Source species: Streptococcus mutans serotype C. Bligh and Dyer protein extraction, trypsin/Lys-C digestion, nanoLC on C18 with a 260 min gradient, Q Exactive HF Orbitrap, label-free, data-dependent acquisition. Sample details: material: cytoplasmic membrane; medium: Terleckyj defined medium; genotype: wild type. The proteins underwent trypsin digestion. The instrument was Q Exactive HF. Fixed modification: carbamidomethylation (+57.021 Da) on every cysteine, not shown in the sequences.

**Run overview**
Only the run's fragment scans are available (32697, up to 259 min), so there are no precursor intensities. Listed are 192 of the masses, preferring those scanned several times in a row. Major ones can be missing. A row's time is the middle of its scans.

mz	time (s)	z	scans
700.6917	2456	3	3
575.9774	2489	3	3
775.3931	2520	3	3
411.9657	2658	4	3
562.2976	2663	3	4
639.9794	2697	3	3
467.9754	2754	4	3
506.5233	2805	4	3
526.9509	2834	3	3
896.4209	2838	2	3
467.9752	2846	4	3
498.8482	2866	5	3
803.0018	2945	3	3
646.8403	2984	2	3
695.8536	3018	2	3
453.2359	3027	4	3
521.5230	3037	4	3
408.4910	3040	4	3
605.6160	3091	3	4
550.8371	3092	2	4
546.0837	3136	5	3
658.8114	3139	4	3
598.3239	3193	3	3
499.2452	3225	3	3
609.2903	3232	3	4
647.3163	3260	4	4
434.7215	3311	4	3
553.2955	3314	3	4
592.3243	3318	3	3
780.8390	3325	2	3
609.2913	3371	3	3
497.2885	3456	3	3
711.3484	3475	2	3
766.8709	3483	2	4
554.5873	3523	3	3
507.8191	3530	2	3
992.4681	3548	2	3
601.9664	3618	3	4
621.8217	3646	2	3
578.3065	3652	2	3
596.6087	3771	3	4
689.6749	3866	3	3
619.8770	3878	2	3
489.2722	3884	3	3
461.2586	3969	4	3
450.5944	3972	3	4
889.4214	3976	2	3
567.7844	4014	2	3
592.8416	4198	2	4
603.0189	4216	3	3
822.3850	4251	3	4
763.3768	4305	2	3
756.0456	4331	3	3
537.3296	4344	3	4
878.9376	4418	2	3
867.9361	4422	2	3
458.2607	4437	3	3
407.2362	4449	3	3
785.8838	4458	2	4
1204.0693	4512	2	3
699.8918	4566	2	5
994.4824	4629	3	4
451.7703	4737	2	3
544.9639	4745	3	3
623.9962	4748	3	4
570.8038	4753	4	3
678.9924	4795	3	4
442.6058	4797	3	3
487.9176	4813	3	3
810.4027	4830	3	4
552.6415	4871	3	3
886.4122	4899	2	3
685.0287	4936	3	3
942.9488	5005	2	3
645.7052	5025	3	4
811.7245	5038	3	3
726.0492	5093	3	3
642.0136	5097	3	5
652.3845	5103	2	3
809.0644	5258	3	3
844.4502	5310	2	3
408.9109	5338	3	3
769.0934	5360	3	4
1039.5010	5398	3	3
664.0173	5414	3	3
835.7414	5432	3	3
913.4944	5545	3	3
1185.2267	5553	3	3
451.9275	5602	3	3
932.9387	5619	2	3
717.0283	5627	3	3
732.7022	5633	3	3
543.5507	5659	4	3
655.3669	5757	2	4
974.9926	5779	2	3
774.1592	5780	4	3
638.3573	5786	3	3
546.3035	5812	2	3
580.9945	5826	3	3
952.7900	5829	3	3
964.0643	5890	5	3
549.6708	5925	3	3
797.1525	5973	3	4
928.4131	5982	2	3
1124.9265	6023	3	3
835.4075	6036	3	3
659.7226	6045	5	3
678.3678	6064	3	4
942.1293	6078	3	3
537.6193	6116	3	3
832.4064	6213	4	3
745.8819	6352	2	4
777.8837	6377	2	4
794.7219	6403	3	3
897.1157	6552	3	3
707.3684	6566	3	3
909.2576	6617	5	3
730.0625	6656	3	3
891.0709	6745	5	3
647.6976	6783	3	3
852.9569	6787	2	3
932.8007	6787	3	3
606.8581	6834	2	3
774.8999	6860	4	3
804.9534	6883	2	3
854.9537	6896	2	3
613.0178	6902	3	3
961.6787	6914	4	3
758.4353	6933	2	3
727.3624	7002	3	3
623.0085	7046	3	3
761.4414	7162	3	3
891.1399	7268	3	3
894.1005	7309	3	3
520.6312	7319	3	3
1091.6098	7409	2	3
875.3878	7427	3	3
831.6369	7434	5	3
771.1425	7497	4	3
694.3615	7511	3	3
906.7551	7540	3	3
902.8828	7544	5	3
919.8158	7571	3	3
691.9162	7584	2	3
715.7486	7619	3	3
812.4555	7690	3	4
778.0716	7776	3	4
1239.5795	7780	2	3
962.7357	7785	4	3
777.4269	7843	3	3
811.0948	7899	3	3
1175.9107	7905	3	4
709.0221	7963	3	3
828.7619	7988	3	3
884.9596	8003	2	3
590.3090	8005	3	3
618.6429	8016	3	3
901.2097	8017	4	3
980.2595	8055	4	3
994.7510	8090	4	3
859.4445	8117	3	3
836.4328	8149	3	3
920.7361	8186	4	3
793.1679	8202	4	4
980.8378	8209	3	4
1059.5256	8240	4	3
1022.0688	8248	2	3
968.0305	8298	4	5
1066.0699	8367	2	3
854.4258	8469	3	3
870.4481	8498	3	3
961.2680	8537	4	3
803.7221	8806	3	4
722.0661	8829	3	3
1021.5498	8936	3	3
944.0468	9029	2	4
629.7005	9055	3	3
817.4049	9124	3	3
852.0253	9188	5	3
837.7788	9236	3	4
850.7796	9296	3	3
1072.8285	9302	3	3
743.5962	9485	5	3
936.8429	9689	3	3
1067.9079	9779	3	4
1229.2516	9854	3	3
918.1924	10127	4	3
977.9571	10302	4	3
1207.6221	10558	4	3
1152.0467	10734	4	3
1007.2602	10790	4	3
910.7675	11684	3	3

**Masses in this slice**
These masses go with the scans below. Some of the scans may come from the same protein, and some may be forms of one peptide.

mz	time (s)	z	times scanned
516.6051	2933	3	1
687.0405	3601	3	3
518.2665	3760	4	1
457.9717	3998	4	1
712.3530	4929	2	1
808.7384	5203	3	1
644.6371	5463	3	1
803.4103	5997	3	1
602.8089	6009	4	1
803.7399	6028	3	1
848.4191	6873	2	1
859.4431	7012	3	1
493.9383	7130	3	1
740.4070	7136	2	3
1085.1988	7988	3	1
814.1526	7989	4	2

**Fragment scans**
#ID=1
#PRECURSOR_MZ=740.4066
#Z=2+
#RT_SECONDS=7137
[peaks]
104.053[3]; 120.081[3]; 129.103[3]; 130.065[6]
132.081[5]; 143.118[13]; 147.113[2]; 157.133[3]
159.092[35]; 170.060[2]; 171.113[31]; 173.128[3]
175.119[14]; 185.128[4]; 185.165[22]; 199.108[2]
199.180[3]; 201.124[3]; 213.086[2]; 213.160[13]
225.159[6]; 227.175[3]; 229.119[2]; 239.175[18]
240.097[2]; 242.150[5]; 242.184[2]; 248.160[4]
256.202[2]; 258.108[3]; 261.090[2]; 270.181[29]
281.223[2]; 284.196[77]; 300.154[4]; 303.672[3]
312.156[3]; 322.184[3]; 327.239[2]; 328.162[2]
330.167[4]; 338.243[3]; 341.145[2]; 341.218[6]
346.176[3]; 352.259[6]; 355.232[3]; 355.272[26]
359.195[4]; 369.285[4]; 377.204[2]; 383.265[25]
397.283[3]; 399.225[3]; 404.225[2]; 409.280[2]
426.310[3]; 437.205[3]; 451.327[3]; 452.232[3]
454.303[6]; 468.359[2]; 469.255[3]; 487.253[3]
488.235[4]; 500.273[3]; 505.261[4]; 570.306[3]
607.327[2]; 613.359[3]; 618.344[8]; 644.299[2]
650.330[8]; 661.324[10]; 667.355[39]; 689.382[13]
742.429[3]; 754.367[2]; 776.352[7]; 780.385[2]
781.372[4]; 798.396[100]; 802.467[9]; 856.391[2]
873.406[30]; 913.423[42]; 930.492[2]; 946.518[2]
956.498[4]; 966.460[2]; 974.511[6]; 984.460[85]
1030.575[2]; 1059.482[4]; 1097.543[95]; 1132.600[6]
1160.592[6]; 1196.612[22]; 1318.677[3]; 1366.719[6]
Matched peaks:
- y(1)+ +R, 175.119
- y(2)+ +F, 322.184
- y(3)+ +F, 469.255
- y(4)+ +T, 570.306
- y(5)+ +P, 667.355
- y(6)+ +M, 798.396
- y(7)+ +D, 913.423
- y(8)+ +A, 984.460
- y(9)+ +I, 1097.543
- y(10)+ +V, 1196.612
- y(12)+ +GL, 1366.719
- b(2)+ +IG, 171.113
- b(3)+ +L, 284.196
- b(4)+ +V, 383.265
- y(3)-NH3+, 452.232
- y(5)-NH3+, 650.330
- y(6)-H2O+, 780.385
- y(6)-NH3+, 781.372
- a(2)+, 143.118
- a(3)+, 256.202
- a(4)+, 355.272
- IA-CO internal, 157.133
- IA internal, 185.128
- LV-CO internal, 185.165
- PT internal, 199.108
- LV internal, 213.160
- GLV internal, 270.181
- IAD internal, 300.154
- PTF internal, 346.176
- LVIA internal, 397.283
- VIAD internal, 399.225
- immonium M, 104.053
- immonium F, 120.081
Interpretation: IGLVIADMPTFFR, 99%
Source protein: RgpFc protein (rgpF, Q8DUS1)

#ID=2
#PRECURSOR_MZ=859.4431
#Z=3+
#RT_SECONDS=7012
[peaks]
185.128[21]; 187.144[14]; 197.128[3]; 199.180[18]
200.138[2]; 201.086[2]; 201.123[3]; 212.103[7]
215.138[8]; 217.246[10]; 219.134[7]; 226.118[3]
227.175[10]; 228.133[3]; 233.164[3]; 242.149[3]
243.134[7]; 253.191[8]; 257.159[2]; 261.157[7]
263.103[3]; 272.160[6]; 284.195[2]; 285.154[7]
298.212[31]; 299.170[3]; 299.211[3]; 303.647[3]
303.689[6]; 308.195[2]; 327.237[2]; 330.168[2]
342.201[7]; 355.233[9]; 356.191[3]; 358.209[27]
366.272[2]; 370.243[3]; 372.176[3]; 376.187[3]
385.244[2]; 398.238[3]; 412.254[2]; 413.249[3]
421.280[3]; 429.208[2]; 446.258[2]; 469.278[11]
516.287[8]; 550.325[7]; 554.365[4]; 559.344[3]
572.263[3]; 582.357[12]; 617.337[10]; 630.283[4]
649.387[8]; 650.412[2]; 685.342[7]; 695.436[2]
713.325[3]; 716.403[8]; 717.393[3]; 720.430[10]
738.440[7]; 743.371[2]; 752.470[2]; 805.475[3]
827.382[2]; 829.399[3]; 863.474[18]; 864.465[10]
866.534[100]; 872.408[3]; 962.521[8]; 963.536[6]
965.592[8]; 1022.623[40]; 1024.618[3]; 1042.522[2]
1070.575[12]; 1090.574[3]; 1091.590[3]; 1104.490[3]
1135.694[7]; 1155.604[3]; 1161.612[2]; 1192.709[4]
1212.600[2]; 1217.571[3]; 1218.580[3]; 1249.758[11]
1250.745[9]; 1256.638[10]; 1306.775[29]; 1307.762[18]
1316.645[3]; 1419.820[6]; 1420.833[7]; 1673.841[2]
Matched peaks:
- y(5)+, 516.287
- y(6)+ +T, 617.337
- y(7)+ +V, 716.403
- y(8)+ +F, 863.474
- b(2)+ +AE, 201.086
- b(5)+ +IEE, 572.263
- b(6)+ +I, 685.342
- y(16)-NH3+, 1673.841
Interpretation: AEIEEILSANSQEAQVFVTGNIGR selected as M+1, 65%
Source protein: RgpFc protein (rgpF, Q8DUS1), if the peptide is right

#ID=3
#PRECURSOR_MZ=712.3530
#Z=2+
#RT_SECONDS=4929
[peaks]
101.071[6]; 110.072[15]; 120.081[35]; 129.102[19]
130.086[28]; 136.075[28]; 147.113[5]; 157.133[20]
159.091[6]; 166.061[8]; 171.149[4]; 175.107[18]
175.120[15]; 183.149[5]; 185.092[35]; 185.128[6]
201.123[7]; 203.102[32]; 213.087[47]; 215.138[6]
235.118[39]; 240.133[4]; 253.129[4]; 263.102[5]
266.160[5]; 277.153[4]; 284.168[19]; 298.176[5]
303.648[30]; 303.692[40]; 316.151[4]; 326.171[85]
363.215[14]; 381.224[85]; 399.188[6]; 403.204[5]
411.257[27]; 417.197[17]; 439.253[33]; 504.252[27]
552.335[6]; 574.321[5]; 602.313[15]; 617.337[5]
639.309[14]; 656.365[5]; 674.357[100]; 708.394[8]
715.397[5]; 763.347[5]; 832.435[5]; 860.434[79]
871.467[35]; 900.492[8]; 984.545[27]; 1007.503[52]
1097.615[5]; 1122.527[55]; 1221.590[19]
Matched peaks:
- y(1)+ +R, 175.120
- y(3)+ +NN, 403.204
- y(4)+ +T, 504.252
- y(5)+ +L, 617.337
- y(6)+ +G, 674.357
- y(7)+ +W, 860.434
- y(8)+ +F, 1007.503
- y(9)+ +D, 1122.527
- y(10)+ +V, 1221.590
- b(2)+ +TT, 203.102
- b(4)+ +VD, 417.197
- b(2)-H2O+, 185.092
- b(4)-H2O+, 399.188
- a(2)+, 175.107
- TV internal, 201.123
- LT internal, 215.138
- DF internal, 263.102
- TVD internal, 316.151
- immonium F, 120.081
- immonium W, 159.091
Interpretation: TTVDFWGLTNNR, 99%
Source protein: RgpFc protein (rgpF, Q8DUS1)
Looks chimeric with: IPDIIYIVDPHK (2+), giving y(1)+ 147.113, b(3)+ 326.171, y(3)+ 381.224, b(4)+ 439.253, b(5)+ 552.335, b(6)+ 715.397, y(7)+ 871.467, y(8)+ 984.545

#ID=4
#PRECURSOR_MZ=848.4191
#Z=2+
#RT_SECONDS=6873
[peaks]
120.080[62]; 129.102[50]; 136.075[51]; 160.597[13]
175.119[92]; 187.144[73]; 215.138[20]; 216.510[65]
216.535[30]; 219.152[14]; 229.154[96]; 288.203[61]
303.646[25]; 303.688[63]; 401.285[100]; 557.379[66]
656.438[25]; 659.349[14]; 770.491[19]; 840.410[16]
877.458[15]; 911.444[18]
Matched peaks:
- y(1)+ +R, 175.119
- b(6)+, 659.349
- immonium F, 120.080
Interpretation: KSKEADFWAGQSWR, 45%
Source protein: RgpFc protein (rgpF, Q8DUS1), if the peptide is right

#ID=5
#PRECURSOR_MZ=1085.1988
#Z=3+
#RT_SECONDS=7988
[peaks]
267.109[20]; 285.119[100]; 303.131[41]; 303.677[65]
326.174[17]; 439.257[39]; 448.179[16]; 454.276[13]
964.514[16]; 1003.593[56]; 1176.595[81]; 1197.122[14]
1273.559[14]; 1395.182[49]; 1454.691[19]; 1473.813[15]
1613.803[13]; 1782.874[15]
Matched peaks:
- y(4)+, 454.276
- y(8)+, 964.514
- y(10)+ +PD, 1176.595
- y(15)+, 1782.874
- b(3)+ +NST, 303.131
- b(3)-H2O+, 285.119
- b(4)-H2O+, 448.179
- b(13)-NH3+, 1454.691
- PIDL internal, 439.257
Interpretation: NSTYPIDLIVSHMSEINYPDFSYLLGHK, 60%
Source protein: RgpFc protein (rgpF, Q8DUS1), if the peptide is right

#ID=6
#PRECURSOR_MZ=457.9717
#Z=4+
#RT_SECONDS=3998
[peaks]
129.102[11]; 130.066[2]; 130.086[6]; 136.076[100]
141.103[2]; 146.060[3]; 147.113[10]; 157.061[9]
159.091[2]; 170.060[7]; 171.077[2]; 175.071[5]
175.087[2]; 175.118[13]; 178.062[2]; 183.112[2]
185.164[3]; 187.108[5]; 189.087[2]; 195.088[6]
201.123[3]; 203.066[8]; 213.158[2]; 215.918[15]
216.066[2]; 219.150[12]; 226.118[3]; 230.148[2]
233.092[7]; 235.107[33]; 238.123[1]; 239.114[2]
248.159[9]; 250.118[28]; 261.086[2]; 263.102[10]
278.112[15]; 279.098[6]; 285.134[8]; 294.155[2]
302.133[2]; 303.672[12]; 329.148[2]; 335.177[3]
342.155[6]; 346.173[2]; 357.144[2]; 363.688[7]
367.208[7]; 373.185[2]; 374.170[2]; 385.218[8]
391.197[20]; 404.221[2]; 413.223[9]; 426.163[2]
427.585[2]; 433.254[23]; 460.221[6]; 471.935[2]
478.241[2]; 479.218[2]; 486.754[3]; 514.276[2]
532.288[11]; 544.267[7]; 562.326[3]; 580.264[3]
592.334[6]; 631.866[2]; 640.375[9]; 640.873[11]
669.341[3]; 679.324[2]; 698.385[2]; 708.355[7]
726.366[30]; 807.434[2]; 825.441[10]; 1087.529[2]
Matched peaks:
- y(1)+ +K, 147.113
- y(2)+ +T, 248.159
- y(3)+ +H, 385.218
- y(4)+ +F, 532.288
- y(5)+ +H, 669.341
- y(5)++, 335.177
- y(6)+ +G, 726.366
- y(6)++, 363.688
- y(7)+ +V, 825.441
- y(7)++, 413.223
- y(8)++ +F, 486.754
- y(9)+ +D, 1087.529
- y(9)++, 544.267
- b(2)+ +NY, 278.112
- b(3)+ +L, 391.197
- y(1)-H2O+, 129.102
- y(1)-NH3+, 130.086
- y(2)-H2O+, 230.148
- y(3)-H2O+, 367.208
- y(4)-H2O+, 514.276
- y(6)-H2O+, 708.355
- y(7)-H2O+, 807.434
- y(7)-H2O++, 404.221
- y(8)-NH3++, 478.241
- b(2)-NH3+, 261.086
- b(3)-H2O+, 373.185
- b(3)-NH3+, 374.170
- b(4)-H2O+, 460.221
- a(2)+, 250.118
- ST-H2O internal, 171.077
- LS-H2O internal, 183.112
- ST internal, 189.087
- GH internal, 195.088
- LS internal, 201.123
- DF-CO internal, 235.107
- HT internal, 239.114
- DF internal, 263.102
- YD internal, 279.098
- HF internal, 285.134
- VGH internal, 294.155
- GHF internal, 342.155
- YDF internal, 426.163
- GHFH internal, 479.218
- immonium Y, 136.076
Interpretation: NYLSTYDFVGHFHTK, 99%
Source protein: RgpFc protein (rgpF, Q8DUS1)

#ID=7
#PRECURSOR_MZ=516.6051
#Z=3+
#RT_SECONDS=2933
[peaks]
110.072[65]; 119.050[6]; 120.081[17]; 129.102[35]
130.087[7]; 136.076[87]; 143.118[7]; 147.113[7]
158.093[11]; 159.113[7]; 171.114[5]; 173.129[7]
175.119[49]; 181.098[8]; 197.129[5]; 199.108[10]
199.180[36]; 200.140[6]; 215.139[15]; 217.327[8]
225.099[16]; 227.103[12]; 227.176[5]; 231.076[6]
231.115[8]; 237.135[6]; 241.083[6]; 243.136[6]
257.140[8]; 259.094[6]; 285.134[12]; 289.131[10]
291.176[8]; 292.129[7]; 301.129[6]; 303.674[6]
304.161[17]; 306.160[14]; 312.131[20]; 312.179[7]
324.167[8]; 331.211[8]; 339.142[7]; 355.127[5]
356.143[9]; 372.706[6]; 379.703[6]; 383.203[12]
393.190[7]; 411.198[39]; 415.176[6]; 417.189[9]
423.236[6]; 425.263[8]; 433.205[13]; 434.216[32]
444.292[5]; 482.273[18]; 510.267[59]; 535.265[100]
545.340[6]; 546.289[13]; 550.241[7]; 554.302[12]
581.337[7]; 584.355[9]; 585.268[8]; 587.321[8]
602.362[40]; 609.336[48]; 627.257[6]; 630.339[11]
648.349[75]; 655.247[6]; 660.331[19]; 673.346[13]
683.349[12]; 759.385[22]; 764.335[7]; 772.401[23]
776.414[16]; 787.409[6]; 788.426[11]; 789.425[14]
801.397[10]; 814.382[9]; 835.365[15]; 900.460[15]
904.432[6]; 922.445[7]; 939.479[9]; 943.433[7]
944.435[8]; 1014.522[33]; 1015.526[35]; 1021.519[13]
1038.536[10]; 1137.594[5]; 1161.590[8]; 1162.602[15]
Matched peaks:
- y(1)+ +R, 175.119
- y(2)+ +M, 306.160
- y(3)+ +Q, 434.216
- y(4)+ +T, 535.265
- y(5)+ +L, 648.349
- y(6)+ +Q, 776.414
- y(7)+ +Y, 939.479
- y(8)+ +V, 1038.536
- y(9)+ +V, 1137.594
- b(4)+, 411.198
- b(5)+ +V, 510.267
- b(6)+ +V, 609.336
- b(7)+ +Y, 772.401
- b(8)+ +Q, 900.460
- y(1)-NH3+, 158.093
- y(2)-NH3+, 289.131
- y(3)-NH3+, 417.189
- y(5)-H2O+, 630.339
- y(6)-NH3+, 759.385
- y(6)-H2O++, 379.703
- y(7)-NH3+, 922.445
- y(8)-NH3+, 1021.519
- b(4)-H2O+, 393.190
- a(2)+, 159.113
- a(4)+, 383.203
- a(5)+, 482.273
- a(6)+, 581.337
- LT-H2O internal, 197.129
- LT internal, 215.139
- HV internal, 237.135
- YQ internal, 292.129
- SSH internal, 312.131
- SHV internal, 324.167
- SHVV internal, 423.236
- immonium H, 110.072
- immonium Y, 136.076
Interpretation: VSSHVVYQLTQMR, 99%
Source protein: RgpFc protein (rgpF, Q8DUS1)
Looks chimeric with: SHNPNVDAIGTIVGR (3+), giving b(2)+ 225.099, y(3)+ 331.211, b(3)+ 339.142, y(4)+ 444.292, y(5)+ 545.340, b(5)+ 550.241, y(6)+ 602.362, b(7)+ 764.335, b(8)+ 835.365

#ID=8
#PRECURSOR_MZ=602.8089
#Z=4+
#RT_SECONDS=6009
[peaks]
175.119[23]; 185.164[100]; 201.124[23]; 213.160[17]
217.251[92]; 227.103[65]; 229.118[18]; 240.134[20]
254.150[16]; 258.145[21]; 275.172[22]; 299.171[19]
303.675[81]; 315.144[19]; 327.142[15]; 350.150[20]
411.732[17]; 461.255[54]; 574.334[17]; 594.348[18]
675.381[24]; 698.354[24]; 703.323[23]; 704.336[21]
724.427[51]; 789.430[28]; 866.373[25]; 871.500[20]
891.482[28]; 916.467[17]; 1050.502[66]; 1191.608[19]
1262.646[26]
Matched peaks:
- y(2)+ +QK, 275.172
- y(3)+ +W, 461.255
- y(4)+ +L, 574.334
- y(5)+ +T, 675.381
- y(6)+ +N, 789.430
- b(2)+ +IV, 213.160
- b(10)+, 1191.608
- b(11)+ +A, 1262.646
- y(2)-NH3+, 258.145
- a(2)+, 185.164
Interpretation: IVDAWNEHLIAPEMNTLWQK, 90%
Source protein: RgpFc protein (rgpF, Q8DUS1)

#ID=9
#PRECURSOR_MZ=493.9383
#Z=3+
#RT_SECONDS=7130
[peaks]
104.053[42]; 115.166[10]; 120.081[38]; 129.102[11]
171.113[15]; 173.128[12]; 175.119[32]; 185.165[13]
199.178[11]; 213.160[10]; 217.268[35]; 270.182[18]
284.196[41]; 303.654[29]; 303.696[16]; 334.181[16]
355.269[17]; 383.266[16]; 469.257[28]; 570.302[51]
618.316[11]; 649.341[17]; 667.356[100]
The same neutral mass as scan 1, in a different charge state and at about the same time. Recurring here: that scan's b(2)+, b(3)+, b(4)+, y(1)+, y(3)+, y(4)+ and y(5)+.
Matched peaks:
- y(1)+ +R, 175.119
- y(3)+ +FF, 469.257
- y(4)+ +T, 570.302
- y(5)+ +P, 667.356
- y(5)++, 334.181
- b(2)+ +IG, 171.113
- b(3)+ +L, 284.196
- b(4)+ +V, 383.266
- y(5)-H2O+, 649.341
- a(4)+, 355.269
- LV-CO internal, 185.165
- LV internal, 213.160
- GLV internal, 270.182
- immonium M, 104.053
- immonium F, 120.081
Interpretation: IGLVIADMPTFFR, 99%
Source protein: RgpFc protein (rgpF, Q8DUS1)

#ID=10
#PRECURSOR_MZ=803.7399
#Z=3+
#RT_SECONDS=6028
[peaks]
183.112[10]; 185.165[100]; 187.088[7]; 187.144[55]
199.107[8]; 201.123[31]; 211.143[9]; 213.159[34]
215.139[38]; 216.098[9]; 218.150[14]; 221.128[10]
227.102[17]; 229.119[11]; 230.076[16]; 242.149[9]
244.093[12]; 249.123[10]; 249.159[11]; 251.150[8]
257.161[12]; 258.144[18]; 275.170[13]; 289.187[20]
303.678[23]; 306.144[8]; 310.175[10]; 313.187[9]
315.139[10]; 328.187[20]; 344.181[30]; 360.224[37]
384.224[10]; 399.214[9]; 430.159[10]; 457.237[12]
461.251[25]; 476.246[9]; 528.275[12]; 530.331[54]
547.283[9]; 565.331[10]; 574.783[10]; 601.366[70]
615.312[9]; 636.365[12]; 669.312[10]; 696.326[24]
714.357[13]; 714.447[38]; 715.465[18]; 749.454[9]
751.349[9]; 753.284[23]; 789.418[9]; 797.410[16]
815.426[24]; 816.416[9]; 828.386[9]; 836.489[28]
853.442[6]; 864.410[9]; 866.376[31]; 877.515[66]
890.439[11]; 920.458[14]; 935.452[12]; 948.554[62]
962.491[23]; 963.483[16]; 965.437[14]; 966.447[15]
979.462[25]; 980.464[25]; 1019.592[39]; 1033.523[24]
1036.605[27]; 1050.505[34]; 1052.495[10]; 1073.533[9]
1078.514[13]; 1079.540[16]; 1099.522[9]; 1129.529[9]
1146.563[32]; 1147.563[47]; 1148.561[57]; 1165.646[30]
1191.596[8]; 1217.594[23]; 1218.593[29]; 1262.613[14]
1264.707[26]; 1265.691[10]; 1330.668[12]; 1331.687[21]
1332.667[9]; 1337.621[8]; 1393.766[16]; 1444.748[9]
Matched peaks:
- y(2)+ +QK, 275.170
- y(3)+ +W, 461.251
- y(6)+ +NTL, 789.418
- y(7)+ +M, 920.458
- y(9)+ +PE, 1146.563
- y(10)+ +A, 1217.594
- y(11)+ +I, 1330.668
- b(2)+ +IV, 213.159
- b(3)+ +D, 328.187
- b(7)+, 828.386
- b(8)+ +H, 965.437
- b(9)+ +L, 1078.514
- b(10)+ +I, 1191.596
- y(2)-H2O+, 257.161
- y(2)-NH3+, 258.144
- y(9)-NH3+, 1129.529
- b(3)-H2O+, 310.175
- a(2)+, 185.165
- prec-H2O+++, 797.410
- b(8)+ M+1, 966.447
- y(9)+ M+1, 1147.563
- y(9)+ M+2, 1148.561
- y(10)+ M+1, 1218.593
Interpretation: IVDAWNEHLIAPEMNTLWQK selected as M+1, 80%
Source protein: RgpFc protein (rgpF, Q8DUS1), if the peptide is right

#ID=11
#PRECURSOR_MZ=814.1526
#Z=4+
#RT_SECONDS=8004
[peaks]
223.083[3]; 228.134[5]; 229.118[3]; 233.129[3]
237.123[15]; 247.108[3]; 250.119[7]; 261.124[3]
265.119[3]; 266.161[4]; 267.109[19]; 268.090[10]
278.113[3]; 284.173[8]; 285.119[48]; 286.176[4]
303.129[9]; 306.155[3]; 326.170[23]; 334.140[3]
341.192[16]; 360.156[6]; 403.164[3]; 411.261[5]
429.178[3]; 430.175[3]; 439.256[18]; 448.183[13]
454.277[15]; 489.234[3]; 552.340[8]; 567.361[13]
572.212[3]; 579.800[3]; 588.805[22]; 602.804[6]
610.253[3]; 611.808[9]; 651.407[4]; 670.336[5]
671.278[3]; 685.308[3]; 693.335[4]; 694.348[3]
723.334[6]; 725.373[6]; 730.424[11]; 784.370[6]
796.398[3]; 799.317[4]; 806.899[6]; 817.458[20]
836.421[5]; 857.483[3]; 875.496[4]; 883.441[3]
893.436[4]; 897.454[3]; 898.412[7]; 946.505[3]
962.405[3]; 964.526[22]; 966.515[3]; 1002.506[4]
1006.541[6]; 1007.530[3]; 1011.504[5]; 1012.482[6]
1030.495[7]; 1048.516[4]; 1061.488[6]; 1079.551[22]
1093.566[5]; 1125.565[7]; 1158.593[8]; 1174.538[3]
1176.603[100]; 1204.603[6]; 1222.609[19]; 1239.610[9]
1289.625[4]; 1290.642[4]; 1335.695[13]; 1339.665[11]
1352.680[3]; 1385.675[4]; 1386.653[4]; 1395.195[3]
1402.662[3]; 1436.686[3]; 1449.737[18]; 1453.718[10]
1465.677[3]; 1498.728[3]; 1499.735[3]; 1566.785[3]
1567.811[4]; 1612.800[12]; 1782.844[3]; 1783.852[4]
Matched peaks:
- y(2)+ +HK, 284.173
- y(3)+ +G, 341.192
- y(4)+ +L, 454.277
- y(5)+ +L, 567.361
- y(6)+ +Y, 730.424
- y(7)+ +S, 817.458
- y(8)+ +F, 964.526
- y(9)+ +D, 1079.551
- y(10)+ +P, 1176.603
- y(10)++, 588.805
- y(11)+ +Y, 1339.665
- y(11)++, 670.336
- y(12)+ +N, 1453.718
- y(13)+ +I, 1566.785
- y(22)++, 1289.625
- b(3)+ +NST, 303.129
- y(2)-H2O+, 266.161
- y(8)-H2O+, 946.505
- y(10)-H2O+, 1158.593
- y(10)-H2O++, 579.800
- y(12)-NH3+, 1436.686
- b(3)-H2O+, 285.119
- b(4)-H2O+, 448.183
- b(16)-NH3+, 1783.852
- b(18)-H2O++, 1030.495
- IN internal, 228.134
- ID internal, 229.118
- YP-CO internal, 233.129
- TY-CO internal, 237.123
- TY-H2O internal, 247.108
- NY-CO internal, 250.119
- YP internal, 261.124
- TY internal, 265.119
- NY internal, 278.113
- PID internal, 326.170
- PDF internal, 360.156
- PIDL internal, 439.256
- YPID internal, 489.234
- PIDLI internal, 552.340
- PDFSY internal, 610.253
- PIDLIV internal, 651.407
- PDFSYL internal, 723.334
Interpretation: NSTYPIDLIVSHMSEINYPDFSYLLGHK, 99%
Source protein: RgpFc protein (rgpF, Q8DUS1)

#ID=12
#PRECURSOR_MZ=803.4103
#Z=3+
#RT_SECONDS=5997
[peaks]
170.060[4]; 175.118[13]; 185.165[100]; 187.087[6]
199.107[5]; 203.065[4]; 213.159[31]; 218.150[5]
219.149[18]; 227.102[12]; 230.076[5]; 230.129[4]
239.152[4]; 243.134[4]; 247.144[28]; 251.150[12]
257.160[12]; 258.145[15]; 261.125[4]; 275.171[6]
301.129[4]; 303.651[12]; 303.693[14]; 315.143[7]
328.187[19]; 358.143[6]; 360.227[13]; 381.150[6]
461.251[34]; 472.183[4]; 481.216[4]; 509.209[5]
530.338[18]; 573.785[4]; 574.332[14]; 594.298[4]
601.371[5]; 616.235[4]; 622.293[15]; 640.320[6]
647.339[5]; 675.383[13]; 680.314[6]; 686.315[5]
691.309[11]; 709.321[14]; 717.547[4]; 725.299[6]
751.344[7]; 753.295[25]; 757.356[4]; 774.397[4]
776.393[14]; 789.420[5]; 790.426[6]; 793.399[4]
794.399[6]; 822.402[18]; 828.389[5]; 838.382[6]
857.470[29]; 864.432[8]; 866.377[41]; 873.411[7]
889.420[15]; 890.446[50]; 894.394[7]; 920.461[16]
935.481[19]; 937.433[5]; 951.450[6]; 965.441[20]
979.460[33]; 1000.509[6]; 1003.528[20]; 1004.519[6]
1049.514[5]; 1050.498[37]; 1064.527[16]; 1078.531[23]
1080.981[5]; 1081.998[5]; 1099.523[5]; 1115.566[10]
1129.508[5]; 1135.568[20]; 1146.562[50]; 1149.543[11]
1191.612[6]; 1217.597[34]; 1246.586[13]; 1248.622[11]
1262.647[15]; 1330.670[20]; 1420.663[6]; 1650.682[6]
The same neutral mass as scan 8, at another charge and at about the same time. The peaks in common include that scan's b(2)+, b(10)+, b(11)+, y(2)+, y(3)+, y(4)+, y(5)+ and y(6)+.
Matched peaks:
- y(2)+ +QK, 275.171
- y(3)+ +W, 461.251
- y(4)+ +L, 574.332
- y(5)+ +T, 675.383
- y(6)+ +N, 789.420
- y(7)+ +M, 920.461
- y(8)+ +E, 1049.514
- y(9)+ +P, 1146.562
- y(9)++, 573.785
- y(10)+ +A, 1217.597
- y(11)+ +I, 1330.670
- b(2)+ +IV, 213.159
- b(3)+ +D, 328.187
- b(7)+, 828.389
- b(8)+ +H, 965.441
- b(9)+ +L, 1078.531
- b(10)+ +I, 1191.612
- b(11)+ +A, 1262.647
- y(2)-H2O+, 257.160
- y(2)-NH3+, 258.145
- a(2)+, 185.165
- PEM internal, 358.143
- NEH internal, 381.150
- PEMN internal, 472.183
- PEMNTL internal, 686.315
Interpretation: IVDAWNEHLIAPEMNTLWQK, 99%
Source protein: RgpFc protein (rgpF, Q8DUS1)
Looks chimeric with: AANDHLSILEAWSDNDTPYLHDDGDNMINMDNKLR (5+), giving y(1)+ 175.118, b(5)+ 509.209, y(4)+ 530.338, b(6)+ 622.293, b(7)+ 709.321, y(7)+ 890.446, y(8)+ 1003.528, b(11)+ 1135.568, y(10)+ 1248.622, y(12)+ 1420.663

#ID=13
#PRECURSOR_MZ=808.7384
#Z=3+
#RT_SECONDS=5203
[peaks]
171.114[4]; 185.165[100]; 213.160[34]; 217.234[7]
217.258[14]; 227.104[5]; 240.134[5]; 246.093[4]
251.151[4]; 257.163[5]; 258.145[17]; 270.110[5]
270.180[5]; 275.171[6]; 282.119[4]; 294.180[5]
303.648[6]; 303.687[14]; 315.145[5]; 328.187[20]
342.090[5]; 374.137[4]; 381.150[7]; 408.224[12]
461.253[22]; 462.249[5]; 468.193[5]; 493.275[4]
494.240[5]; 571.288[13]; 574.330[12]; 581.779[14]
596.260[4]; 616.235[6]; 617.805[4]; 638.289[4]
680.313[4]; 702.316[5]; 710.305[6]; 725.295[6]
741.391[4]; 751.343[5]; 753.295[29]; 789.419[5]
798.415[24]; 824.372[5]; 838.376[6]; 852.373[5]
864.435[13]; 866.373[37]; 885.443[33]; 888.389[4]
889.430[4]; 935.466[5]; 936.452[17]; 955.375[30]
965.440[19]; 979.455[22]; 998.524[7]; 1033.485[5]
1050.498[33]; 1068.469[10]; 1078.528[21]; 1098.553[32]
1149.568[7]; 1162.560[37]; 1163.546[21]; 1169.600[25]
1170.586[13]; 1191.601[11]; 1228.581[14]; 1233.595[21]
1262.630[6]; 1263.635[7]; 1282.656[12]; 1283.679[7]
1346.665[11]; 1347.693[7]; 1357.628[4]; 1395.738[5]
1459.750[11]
Relative to scan 12, the neutral mass is about 15.98 Da heavier. Recurring here: scan 12's b(8)+, b(9)+, b(10)+, b(11)+, y(2)+, y(3)+, y(4)+ and y(6)+. Shifted by that mass, divided by the ion's charge: that scan's y(7)+ to 936.452, y(9)+ to 1162.560, y(9)++ to 581.779, y(10)+ to 1233.595, y(11)+ to 1346.665.
Matched peaks:
- y(2)+ +QK, 275.171
- y(3)+ +W, 461.253
- y(4)+ +L, 574.330
- y(6)+ +NT, 789.419
- y(7)+ +M[+15.9949], 936.452
- y(9)+ +PE, 1162.560
- y(9)++, 581.779
- y(10)+ +A, 1233.595
- y(11)+ +I, 1346.665
- y(12)+ +L, 1459.750
- b(2)+ +IV, 213.160
- b(3)+ +D, 328.187
- b(8)+, 965.440
- b(9)+ +L, 1078.528
- b(10)+ +I, 1191.601
- b(11)+ +A, 1262.630
- y(2)-NH3+, 258.145
- y(9)-CH4SO+, 1098.553
- a(2)+, 185.165
- PEM[+15.9949] internal, 374.137
- NEH internal, 381.150
- EHLI internal, 493.275
- b(11)+ M+1, 1263.635
Interpretation: IVDAWNEHLIAPEM[+15.9949]NTLWQK, 99%
Source protein: RgpFc protein (rgpF, Q8DUS1)

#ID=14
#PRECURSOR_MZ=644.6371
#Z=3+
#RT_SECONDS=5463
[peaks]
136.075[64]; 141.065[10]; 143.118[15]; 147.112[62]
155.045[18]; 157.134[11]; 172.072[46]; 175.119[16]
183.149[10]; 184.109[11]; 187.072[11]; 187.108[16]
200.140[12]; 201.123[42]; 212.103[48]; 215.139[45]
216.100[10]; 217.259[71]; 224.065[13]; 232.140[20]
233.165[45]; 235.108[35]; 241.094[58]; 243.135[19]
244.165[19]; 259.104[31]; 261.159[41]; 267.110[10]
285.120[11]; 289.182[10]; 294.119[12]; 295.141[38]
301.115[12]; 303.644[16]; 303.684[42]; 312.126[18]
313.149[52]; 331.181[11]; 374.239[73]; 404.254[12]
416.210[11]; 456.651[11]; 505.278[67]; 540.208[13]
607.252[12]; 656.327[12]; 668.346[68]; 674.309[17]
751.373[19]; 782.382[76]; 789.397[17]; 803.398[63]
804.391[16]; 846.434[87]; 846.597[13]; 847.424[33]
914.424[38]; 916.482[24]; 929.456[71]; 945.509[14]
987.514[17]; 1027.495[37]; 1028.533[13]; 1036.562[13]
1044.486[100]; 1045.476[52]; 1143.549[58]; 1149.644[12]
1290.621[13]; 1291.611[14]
Matched peaks:
- y(1)+ +K, 147.112
- y(4)+ +GGI, 374.239
- y(5)+ +M, 505.278
- y(6)+ +Y, 668.346
- y(7)+ +N, 782.382
- y(8)+ +F, 929.456
- y(9)+ +D, 1044.486
- y(10)+ +V, 1143.549
- y(11)+ +F, 1290.621
- b(2)+ +GN, 172.072
- b(3)+ +S, 259.104
- b(2)-NH3+, 155.045
- b(3)-H2O+, 241.094
- b(4)-H2O+, 312.126
- PNT-H2O internal, 295.141
- PNT internal, 313.149
- DFNY internal, 540.208
- immonium Y, 136.075
Interpretation: GNSAPNTFVDFNYMGGIK, 99%
Source protein: RgpFc protein (rgpF, Q8DUS1)

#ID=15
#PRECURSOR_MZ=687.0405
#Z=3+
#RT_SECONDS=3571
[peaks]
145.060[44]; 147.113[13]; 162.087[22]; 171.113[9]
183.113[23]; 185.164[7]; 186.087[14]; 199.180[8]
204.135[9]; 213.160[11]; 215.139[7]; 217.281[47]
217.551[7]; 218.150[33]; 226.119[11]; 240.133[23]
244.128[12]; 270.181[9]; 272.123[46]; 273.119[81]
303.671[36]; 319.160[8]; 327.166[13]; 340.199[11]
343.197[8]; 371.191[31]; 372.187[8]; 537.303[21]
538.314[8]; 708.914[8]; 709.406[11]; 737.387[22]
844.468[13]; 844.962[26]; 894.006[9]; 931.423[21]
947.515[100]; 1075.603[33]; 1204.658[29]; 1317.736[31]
Matched peaks: no assignments
Interpretation: unknown

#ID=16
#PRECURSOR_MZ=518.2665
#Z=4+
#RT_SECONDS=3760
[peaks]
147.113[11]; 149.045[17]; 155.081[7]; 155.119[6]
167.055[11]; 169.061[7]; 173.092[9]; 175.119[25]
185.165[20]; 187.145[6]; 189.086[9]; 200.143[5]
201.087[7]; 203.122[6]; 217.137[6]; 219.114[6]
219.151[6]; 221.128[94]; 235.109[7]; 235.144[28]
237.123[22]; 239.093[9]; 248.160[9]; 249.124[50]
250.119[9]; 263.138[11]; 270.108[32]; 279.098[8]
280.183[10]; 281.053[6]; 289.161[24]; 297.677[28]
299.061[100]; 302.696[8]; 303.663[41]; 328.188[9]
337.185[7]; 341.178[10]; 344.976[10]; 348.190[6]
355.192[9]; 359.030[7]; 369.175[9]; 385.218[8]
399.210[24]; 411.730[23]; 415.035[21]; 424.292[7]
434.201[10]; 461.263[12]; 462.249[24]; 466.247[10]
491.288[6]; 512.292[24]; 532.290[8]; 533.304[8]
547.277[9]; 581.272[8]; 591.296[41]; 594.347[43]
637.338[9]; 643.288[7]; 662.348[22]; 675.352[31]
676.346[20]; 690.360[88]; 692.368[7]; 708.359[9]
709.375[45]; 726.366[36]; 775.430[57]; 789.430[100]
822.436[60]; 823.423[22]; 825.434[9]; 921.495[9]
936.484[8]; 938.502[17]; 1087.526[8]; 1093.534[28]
Compared with scan 6, the neutral mass is about 241.18 Da heavier. The peaks in common include that scan's y(1)+, y(2)+, y(3)+, y(4)+, y(6)+, y(7)+ and y(9)+.
Matched peaks:
- y(1)+ +K, 147.113
- y(2)+ +T, 248.160
- y(3)+ +H, 385.218
- y(4)+ +F, 532.290
- y(6)+ +GH, 726.366
- y(7)+ +V, 825.434
- y(9)+ +DF, 1087.526
- y(6)-H2O+, 708.359
Interpretation: LKNYLSTYDFVGHFHTK, 90%
Source protein: RgpFc protein (rgpF, Q8DUS1)

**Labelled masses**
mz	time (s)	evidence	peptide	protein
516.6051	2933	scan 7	VSSHVVYQLTQMR	rgpF
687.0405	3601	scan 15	unknown	-
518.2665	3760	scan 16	LKNYLSTYDFVGHFHTK	rgpF
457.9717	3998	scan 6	NYLSTYDFVGHFHTK	rgpF
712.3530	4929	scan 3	TTVDFWGLTNNR	rgpF
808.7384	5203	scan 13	IVDAWNEHLIAPEM[+15.9949]NTLWQK	rgpF
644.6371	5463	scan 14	GNSAPNTFVDFNYMGGIK	rgpF
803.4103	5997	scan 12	IVDAWNEHLIAPEMNTLWQK	rgpF
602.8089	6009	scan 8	IVDAWNEHLIAPEMNTLWQK	rgpF
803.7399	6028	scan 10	IVDAWNEHLIAPEMNTLWQK selected as M+1 (uncertain)	rgpF, if the peptide is right
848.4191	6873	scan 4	KSKEADFWAGQSWR (only a guess)	rgpF, if the peptide is right
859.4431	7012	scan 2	AEIEEILSANSQEAQVFVTGNIGR selected as M+1 (uncertain)	rgpF, if the peptide is right
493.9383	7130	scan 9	IGLVIADMPTFFR	rgpF
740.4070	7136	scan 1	IGLVIADMPTFFR	rgpF
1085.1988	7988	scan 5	NSTYPIDLIVSHMSEINYPDFSYLLGHK (uncertain)	rgpF, if the peptide is right
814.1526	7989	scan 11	NSTYPIDLIVSHMSEINYPDFSYLLGHK	rgpF

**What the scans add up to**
- Scans 1, 3, 6, 7, 8, 9, 11, 12, 13, 14 and 16: 8 peptides of RgpFc protein (rgpF, Q8DUS1). These scans cover residues 16-28, 115-126, 244-271, 356-372, 410-422, 426-445 and 539-556 of its 583 residues. Scans 2, 4, 5 and 10 may belong here too.